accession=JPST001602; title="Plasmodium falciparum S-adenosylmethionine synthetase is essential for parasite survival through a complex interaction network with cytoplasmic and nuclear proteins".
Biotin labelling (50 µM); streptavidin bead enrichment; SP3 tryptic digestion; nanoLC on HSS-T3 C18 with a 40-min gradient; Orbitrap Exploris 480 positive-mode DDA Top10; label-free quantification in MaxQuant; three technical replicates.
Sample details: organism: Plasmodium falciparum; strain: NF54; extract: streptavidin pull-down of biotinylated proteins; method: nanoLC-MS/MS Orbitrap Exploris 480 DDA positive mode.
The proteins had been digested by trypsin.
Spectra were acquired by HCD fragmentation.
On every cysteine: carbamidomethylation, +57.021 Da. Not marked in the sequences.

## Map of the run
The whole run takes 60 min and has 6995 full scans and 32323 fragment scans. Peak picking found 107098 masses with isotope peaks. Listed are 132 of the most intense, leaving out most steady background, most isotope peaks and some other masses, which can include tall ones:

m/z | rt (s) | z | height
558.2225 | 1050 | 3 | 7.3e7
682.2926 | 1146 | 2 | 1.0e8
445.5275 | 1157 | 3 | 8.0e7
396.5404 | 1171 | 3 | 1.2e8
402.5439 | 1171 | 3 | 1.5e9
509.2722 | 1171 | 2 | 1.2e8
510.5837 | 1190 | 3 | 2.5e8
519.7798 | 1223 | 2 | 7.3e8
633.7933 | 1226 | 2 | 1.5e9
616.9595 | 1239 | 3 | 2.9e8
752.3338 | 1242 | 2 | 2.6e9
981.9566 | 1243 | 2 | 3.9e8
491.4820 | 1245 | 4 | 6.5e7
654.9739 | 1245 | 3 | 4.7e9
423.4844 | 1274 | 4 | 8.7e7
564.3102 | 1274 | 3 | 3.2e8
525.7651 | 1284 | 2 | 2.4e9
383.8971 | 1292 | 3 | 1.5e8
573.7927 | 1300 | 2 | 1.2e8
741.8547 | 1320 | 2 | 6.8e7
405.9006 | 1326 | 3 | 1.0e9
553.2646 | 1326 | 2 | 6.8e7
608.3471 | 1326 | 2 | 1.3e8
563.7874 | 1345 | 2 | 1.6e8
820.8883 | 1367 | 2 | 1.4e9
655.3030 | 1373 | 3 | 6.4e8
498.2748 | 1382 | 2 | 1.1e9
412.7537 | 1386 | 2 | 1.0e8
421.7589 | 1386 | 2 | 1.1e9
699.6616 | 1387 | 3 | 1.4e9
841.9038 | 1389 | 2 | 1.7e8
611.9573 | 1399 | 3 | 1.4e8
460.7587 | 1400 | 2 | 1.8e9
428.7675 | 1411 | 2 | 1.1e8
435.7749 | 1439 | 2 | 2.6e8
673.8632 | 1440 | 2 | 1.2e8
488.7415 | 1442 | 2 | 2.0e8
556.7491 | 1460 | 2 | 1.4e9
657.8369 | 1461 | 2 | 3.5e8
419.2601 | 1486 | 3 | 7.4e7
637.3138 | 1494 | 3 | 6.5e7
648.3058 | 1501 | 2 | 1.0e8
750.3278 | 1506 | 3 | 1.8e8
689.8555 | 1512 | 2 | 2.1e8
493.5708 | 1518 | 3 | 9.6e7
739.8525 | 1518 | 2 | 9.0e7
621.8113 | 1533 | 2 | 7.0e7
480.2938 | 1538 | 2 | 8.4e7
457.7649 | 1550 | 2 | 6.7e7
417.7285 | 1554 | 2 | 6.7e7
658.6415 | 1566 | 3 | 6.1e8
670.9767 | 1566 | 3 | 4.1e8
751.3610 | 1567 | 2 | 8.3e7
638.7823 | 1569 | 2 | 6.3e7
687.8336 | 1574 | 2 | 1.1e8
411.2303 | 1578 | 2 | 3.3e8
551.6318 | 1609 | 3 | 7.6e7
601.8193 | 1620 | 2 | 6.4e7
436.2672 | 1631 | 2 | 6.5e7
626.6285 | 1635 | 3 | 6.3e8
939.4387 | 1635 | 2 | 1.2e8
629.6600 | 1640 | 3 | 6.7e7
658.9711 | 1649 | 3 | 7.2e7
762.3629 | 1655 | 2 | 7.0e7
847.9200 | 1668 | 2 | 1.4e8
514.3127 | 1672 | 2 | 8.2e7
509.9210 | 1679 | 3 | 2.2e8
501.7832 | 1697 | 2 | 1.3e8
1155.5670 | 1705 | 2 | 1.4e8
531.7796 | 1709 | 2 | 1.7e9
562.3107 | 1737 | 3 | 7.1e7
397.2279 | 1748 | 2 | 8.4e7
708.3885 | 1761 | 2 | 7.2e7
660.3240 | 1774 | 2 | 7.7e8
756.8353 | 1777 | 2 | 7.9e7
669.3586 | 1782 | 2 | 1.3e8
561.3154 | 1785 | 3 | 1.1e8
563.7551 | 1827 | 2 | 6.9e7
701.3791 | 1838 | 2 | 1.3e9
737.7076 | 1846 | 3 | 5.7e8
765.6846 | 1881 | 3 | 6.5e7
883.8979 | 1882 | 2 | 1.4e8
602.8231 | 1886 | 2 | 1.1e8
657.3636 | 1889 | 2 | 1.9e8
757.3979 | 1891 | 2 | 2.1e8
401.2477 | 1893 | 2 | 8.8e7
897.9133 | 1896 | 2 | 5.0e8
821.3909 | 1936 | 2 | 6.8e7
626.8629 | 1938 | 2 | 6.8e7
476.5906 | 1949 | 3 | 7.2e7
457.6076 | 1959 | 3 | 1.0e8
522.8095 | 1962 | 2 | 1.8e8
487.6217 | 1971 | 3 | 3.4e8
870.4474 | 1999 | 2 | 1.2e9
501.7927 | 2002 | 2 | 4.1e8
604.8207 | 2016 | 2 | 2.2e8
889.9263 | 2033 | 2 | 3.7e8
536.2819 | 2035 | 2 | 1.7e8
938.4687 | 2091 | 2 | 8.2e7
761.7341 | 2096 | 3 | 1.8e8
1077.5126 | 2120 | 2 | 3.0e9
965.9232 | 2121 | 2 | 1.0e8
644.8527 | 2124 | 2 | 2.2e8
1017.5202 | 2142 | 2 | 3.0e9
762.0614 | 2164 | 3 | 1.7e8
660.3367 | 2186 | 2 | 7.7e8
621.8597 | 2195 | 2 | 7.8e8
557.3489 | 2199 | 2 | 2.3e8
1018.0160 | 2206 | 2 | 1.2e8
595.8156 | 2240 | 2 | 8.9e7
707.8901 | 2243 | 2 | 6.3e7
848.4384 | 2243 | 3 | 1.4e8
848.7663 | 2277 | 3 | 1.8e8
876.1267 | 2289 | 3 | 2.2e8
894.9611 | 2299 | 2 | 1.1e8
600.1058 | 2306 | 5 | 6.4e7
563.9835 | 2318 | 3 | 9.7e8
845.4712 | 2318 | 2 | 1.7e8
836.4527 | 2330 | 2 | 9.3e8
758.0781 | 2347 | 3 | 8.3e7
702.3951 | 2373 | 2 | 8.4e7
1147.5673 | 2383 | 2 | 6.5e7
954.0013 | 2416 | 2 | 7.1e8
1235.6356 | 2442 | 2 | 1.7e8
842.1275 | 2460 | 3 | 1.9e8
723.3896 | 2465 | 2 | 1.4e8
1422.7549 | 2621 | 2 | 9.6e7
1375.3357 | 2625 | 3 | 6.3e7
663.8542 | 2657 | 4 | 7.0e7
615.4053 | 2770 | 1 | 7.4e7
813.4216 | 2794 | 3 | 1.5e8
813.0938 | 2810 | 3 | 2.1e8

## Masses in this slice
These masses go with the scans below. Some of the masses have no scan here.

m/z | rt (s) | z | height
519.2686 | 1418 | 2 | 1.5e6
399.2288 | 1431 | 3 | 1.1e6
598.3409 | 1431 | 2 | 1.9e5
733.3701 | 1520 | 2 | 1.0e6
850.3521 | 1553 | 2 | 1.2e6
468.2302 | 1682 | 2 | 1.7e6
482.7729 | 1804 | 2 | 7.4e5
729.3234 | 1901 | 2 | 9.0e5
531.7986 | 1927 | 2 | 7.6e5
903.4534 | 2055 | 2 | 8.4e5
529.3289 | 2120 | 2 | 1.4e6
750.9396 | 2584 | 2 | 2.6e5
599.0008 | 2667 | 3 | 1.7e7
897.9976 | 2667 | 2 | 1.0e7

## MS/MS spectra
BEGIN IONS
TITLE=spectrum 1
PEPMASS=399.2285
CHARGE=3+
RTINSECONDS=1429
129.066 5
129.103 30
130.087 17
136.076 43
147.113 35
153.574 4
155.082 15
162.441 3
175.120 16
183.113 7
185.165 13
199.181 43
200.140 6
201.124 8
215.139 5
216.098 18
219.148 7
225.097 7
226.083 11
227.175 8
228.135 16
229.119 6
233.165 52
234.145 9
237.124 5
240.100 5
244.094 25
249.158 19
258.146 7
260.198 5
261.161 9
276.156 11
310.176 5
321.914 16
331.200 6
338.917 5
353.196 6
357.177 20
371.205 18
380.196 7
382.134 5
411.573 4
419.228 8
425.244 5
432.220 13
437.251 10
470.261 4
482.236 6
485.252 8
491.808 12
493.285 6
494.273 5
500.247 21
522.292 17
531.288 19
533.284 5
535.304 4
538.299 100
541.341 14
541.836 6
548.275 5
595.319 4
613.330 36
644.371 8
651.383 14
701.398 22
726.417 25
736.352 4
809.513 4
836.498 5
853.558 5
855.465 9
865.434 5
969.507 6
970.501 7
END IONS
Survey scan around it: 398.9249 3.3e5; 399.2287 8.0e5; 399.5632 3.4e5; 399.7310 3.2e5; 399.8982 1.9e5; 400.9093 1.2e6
Hits:
- ILNEIIEHSK, 0.99
Peak identities:
199.181  a2
613.330  y5
147.113  y1
129.103  y1-H2O
726.417  y6
500.247  y4
357.177  int. LNE
371.205  y3
130.087  y1-NH3
855.465  y7
234.145  y2
485.252  y8^2+
419.228  y7-H2O^2+
227.175  b2
380.196  int. IEH
970.501  y8 isotope
482.236  y4-H2O
353.196  y3-H2O
969.507  y8
533.284  y9-NH3^2+
470.261  b4
595.319  y5-H2O

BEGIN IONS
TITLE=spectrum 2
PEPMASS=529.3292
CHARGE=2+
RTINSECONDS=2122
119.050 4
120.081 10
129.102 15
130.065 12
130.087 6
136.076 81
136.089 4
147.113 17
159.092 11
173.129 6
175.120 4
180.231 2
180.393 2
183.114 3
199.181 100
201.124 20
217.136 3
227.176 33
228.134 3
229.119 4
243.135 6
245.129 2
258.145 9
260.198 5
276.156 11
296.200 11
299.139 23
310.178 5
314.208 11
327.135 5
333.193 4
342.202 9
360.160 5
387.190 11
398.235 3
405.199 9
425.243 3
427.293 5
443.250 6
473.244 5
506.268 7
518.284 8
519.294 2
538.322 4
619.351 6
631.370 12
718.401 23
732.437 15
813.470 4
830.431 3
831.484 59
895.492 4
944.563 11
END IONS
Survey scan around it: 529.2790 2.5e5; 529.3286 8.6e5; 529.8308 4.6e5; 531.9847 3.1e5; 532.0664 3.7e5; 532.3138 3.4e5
Hits:
- IILSLLEEK, 0.99
Peak identities:
199.181  a2
831.484  y7
227.176  b2
718.401  y6
201.124  int. LS
147.113  y1
129.102  y1-H2O
631.370  y5
276.156  y2
944.563  y8
387.190  y3-H2O
296.200  int. ILS-H2O
314.208  int. ILS
405.199  y3
258.145  y2-H2O
518.284  y4
243.135  int. LE
130.087  y1-NH3
173.129  int. LS-CO
443.250  int. SLLE
427.293  b4
813.470  y7-H2O
183.114  int. LS-H2O

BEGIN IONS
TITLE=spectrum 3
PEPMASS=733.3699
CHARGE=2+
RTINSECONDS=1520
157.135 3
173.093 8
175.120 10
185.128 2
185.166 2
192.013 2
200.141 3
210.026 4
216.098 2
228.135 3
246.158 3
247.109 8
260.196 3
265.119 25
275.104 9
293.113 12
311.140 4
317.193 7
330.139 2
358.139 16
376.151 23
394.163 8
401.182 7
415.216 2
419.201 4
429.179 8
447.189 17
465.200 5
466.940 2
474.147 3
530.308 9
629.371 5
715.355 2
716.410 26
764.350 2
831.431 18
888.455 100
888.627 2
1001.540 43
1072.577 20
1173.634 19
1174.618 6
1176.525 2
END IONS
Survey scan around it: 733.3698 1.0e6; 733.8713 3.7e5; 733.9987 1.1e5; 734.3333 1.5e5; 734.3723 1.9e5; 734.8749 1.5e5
Hits:
- EYTALGDSVNVAAR, 0.99
Peak identities:
888.455  y9
1001.540  y10
716.410  y7
265.119  a2
376.151  b3-H2O
1072.577  y11
1173.634  y12
831.431  y8
447.189  b4-H2O
293.113  b2
175.120  y1
530.308  y5
275.104  b2-H2O
394.163  b3
173.093  int. TA
317.193  y3
629.371  y6
465.200  b4
246.158  y2
157.135  int. AL-CO
185.128  int. AL

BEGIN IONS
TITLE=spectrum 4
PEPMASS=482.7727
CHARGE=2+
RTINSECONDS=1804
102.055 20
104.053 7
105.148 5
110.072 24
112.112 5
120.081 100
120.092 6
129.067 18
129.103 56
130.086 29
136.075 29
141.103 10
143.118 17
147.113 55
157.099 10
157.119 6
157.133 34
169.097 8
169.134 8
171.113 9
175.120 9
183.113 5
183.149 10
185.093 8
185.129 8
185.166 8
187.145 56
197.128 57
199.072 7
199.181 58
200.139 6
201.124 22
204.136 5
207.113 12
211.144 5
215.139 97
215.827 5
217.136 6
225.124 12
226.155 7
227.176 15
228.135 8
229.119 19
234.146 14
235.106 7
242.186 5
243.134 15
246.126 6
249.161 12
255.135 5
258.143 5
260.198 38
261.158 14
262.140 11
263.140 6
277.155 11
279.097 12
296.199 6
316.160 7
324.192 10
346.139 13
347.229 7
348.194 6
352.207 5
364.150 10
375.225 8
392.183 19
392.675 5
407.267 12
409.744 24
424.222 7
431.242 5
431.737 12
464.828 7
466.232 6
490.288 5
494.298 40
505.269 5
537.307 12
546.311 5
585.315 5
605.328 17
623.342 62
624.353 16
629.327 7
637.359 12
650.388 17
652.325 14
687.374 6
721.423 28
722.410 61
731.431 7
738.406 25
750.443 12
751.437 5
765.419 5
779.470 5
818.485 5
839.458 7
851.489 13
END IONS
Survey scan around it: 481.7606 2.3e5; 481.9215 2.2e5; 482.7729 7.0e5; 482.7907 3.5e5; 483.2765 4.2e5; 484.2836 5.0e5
Hits:
- EIVESFLK, 0.99
Peak identities:
120.081  Imm-F
215.139  a2
623.342  y5
722.410  y6
129.103  y1-H2O
147.113  y1
494.298  y4
260.198  y2
130.086  y1-NH3
102.055  a1
605.328  y5-H2O
243.134  b2
346.139  int. ESF-H2O
407.267  y3
225.124  b2-H2O
324.192  b3-H2O
364.150  int. ESF
348.194  int. SFL
242.186  y2-H2O

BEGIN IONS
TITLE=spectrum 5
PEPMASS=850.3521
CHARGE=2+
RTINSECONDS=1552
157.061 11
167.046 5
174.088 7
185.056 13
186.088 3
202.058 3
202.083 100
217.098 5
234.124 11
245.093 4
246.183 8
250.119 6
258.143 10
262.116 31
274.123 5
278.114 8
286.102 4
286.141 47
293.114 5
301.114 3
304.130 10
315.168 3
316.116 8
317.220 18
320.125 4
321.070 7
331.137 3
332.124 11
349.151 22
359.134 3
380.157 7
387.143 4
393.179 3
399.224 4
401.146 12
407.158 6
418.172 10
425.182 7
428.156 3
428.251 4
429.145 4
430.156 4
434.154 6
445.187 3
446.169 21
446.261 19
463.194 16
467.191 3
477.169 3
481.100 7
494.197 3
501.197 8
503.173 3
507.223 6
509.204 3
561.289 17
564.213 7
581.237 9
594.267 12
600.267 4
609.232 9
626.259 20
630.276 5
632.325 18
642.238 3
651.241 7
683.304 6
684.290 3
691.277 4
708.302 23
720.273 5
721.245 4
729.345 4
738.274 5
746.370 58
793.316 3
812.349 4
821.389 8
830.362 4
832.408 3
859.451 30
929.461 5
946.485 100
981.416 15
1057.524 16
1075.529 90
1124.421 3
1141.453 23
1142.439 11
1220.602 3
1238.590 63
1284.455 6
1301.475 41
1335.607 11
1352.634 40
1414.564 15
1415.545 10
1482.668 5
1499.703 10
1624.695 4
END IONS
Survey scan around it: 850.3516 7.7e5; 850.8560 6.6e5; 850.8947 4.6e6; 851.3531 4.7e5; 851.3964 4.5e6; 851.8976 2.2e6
Hits:
- DGIICCCINSNMDK, 0.99
Peak identities:
286.141  b3
1301.475  y10
1141.453  y9
708.302  y6
981.416  y8
1414.564  y11
258.143  a3
821.389  y7
651.241  y10^2+
507.223  y4
1284.455  y10-NH3
691.277  y6-NH3
399.224  b4
393.179  y3
642.238  y10-H2O^2+
1124.421  y9-NH3
Probably co-isolated: SNFNYESINADEAVK, 2+, precursor 850.90. Ions: b2 202.083, y2 246.183, y3 317.220, b3 349.151, y4 446.261, b4 463.194, y5 561.289, b5 626.259, y6 632.325, y7 746.370, y8 859.451, y9 946.485, y10 1075.529, y11 1238.590, y12 1352.634, y13 1499.703

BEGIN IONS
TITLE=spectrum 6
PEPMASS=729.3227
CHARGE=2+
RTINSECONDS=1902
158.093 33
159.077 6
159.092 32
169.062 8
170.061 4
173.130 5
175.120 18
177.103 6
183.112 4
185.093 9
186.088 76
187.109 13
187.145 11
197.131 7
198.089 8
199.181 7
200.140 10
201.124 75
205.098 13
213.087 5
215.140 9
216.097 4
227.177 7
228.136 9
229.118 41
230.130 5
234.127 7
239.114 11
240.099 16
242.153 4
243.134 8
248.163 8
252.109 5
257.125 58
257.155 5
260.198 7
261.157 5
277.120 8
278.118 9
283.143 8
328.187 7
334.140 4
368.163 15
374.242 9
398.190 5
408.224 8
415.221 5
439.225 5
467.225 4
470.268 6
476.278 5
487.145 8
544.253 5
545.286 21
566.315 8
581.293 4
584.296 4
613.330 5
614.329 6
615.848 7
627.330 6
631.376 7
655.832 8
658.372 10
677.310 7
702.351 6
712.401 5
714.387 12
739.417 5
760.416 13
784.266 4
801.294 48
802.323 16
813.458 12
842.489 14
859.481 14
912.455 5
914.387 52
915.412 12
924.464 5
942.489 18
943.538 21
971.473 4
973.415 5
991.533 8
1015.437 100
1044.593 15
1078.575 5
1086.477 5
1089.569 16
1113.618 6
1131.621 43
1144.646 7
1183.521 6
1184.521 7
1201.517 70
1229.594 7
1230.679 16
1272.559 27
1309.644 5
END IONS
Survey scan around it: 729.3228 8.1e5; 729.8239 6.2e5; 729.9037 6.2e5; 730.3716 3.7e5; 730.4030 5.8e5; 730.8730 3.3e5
Hits: unknown

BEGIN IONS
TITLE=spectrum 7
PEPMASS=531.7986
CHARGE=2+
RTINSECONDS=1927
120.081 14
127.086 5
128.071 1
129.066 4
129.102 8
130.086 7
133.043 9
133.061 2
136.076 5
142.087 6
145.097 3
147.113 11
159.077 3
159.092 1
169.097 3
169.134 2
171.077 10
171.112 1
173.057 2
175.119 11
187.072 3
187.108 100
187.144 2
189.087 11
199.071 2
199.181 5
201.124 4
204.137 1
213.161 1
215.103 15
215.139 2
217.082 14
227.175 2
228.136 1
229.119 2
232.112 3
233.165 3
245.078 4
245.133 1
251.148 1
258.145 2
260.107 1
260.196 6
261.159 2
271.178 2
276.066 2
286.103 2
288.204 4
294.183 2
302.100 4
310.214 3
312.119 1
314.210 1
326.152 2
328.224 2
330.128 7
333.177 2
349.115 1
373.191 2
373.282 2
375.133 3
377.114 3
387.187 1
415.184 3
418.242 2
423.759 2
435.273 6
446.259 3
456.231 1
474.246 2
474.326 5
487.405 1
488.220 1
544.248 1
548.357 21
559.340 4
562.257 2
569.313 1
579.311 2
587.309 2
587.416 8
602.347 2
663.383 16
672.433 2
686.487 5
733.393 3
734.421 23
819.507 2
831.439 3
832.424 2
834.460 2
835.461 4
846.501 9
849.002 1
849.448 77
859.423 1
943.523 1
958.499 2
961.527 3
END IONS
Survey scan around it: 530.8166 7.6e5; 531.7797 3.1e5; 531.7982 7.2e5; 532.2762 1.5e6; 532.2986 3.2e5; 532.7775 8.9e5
Hits:
- TDCVLTLIK, 0.99
Peak identities:
217.082  b2
147.113  y1
189.087  a2
133.043  Imm-C(cam)
846.501  y7
587.416  y5
129.102  y1-H2O
130.086  y1-NH3
260.196  y2
686.487  y6
474.326  y4
377.114  b3
961.527  y8
373.282  y3
423.759  y7^2+
199.071  b2-H2O
943.523  y8-H2O
349.115  a3

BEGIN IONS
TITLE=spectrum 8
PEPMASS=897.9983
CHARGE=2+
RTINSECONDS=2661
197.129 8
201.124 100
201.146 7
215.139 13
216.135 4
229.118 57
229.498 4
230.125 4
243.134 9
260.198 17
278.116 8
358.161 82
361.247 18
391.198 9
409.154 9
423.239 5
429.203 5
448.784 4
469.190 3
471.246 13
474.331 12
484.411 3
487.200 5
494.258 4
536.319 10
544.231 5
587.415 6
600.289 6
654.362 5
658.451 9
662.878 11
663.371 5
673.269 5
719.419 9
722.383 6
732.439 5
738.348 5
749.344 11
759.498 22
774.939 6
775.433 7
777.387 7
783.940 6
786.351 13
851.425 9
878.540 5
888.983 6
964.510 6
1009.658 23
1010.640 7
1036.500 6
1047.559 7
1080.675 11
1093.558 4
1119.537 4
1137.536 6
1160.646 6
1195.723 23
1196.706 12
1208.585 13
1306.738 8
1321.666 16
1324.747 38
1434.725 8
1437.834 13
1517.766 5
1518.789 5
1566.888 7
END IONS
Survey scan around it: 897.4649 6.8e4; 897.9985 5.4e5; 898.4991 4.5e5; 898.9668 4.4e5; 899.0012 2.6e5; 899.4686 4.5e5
Hits:
- DIEIEDAIHTAILTLK, 0.90
- DLELEDAIHTAILTLK, 0.05
I/L variants: identical fragment masses.
Peak identities, taking the likeliest candidate:
201.124  a2
358.161  b3
229.118  b2
1324.747  y12
1195.723  y11
1009.658  y9
759.498  y7
361.247  y3
260.198  y2
1321.666  b12
215.139  int. LT
1437.834  y13
471.246  b4
1208.585  b11
786.351  b7
474.331  y4
1080.675  y10
662.878  y12^2+
658.451  y6
719.419  y13^2+
243.134  int. IE
197.129  int. LT-H2O
1306.738  y12-H2O
1566.888  y14
775.433  y14-NH3^2+
783.940  y14^2+
774.939  y14-H2O^2+
600.289  b5
888.983  precursor-H2O^2+
1137.536  b10
1036.500  b9
587.415  y5
654.362  y12-NH3^2+
423.239  int. AIHT
878.540  y8-H2O
1517.766  b14-H2O
1119.537  b10-H2O
448.784  y8^2+

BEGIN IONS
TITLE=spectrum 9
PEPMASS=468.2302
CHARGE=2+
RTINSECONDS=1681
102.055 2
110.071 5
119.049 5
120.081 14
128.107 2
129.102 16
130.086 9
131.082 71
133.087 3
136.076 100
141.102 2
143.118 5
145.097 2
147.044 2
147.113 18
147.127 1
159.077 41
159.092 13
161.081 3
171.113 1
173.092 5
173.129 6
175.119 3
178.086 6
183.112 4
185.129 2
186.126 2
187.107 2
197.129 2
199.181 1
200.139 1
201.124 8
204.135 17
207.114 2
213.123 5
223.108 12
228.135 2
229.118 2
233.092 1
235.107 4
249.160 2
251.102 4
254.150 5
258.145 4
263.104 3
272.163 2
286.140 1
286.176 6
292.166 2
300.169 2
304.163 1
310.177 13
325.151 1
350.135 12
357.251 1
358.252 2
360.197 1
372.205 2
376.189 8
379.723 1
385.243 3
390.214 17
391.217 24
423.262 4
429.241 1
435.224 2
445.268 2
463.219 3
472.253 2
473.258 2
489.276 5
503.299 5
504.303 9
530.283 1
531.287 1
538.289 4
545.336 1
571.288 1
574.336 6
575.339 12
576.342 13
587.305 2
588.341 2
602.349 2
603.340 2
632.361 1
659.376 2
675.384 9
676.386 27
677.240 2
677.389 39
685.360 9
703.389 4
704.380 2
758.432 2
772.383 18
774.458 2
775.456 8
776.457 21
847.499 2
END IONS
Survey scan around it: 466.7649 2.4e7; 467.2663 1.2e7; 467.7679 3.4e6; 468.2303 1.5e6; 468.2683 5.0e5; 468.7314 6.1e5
Hits:
- YSFDLYK, 0.99
Peak identities:
136.076  Imm-Y
772.383  y6
147.113  y1
129.102  y1-H2O
120.081  Imm-F
310.177  y2
350.135  int. SFD
223.108  a2
130.086  y1-NH3
685.360  y5
376.189  int. FDL
538.289  y4
423.262  y3
251.102  b2
463.219  int. SFDL
292.166  y2-H2O
233.092  b2-H2O

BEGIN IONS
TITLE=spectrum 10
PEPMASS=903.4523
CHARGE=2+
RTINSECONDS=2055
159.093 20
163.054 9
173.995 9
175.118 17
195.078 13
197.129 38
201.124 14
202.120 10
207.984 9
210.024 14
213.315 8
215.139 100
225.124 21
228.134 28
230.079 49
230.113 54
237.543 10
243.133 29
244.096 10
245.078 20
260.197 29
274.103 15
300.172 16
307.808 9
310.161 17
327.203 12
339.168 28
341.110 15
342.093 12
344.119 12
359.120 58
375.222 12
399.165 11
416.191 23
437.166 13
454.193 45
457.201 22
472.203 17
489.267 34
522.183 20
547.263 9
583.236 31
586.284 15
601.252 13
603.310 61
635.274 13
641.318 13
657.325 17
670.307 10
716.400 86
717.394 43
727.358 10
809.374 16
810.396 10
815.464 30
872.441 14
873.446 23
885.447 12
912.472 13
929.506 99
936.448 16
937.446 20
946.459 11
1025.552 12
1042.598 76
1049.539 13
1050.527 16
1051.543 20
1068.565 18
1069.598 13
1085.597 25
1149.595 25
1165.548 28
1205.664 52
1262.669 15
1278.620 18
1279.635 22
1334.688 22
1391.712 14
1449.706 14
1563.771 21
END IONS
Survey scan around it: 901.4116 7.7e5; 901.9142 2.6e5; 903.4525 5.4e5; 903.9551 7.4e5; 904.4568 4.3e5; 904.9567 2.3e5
Hits:
- EINDEYLNVLNNDIK, 0.99
Peak identities:
215.139  a2
929.506  y8
716.400  y6
1042.598  y9
603.310  y5
359.120  int. NDE
1205.664  y10
230.079  int. ND
454.193  b4-H2O
489.267  y4
583.236  b5-H2O
815.464  y7
243.133  b2
260.197  y2
228.134  int. IN
339.168  b3-H2O
1334.688  y11
1563.771  y13
225.124  b2-H2O
245.078  int. DE
522.183  int. NDEY
472.203  b4
586.284  y5-NH3
341.110  int. NDE-H2O
1449.706  y12
601.252  b5
912.472  y8-NH3
344.119  int. NND
327.203  int. LNV
1025.552  y9-NH3
375.222  y3

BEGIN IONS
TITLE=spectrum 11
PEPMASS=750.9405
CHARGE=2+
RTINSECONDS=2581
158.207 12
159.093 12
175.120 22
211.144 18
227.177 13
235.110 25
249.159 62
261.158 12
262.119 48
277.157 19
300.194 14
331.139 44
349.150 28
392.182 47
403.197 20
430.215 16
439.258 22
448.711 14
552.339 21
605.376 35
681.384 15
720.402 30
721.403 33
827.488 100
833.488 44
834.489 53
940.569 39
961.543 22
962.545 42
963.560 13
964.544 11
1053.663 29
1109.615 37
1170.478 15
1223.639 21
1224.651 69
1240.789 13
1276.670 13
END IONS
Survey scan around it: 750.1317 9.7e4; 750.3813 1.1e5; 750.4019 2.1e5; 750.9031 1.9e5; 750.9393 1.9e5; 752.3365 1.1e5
Hits:
- FNSVLIPLVELEK, 0.90
Peak identities:
827.488  y7
262.119  b2
331.139  b3-H2O
940.569  y8
1053.663  y9
349.150  b3
439.258  int. PLVE
552.339  int. PLVEL
430.215  b4-H2O
681.384  int. PLVELE
300.194  int. SVL
Probably co-isolated: LYDFQIDVLAFR, 2+, precursor 750.40. Ions: y1 175.120, b2 277.157, b3 392.182, y5 605.376, y6 720.402, y7 833.488, y8 961.543, y10 1223.639

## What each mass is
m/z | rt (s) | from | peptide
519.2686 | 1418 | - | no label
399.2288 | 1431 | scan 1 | ILNEIIEHSK
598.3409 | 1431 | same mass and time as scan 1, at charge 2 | ILNEIIEHSK
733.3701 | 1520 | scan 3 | EYTALGDSVNVAAR
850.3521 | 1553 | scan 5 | DGIICCCINSNMDK
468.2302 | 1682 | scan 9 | YSFDLYK
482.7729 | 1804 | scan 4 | EIVESFLK
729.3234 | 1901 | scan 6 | no label
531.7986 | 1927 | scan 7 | TDCVLTLIK
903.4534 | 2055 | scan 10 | EINDEYLNVLNNDIK
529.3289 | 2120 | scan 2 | IILSLLEEK
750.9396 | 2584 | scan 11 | FNSVLIPLVELEK
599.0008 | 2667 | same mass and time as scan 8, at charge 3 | DIEIEDAIHTAILTLK
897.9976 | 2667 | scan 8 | DIEIEDAIHTAILTLK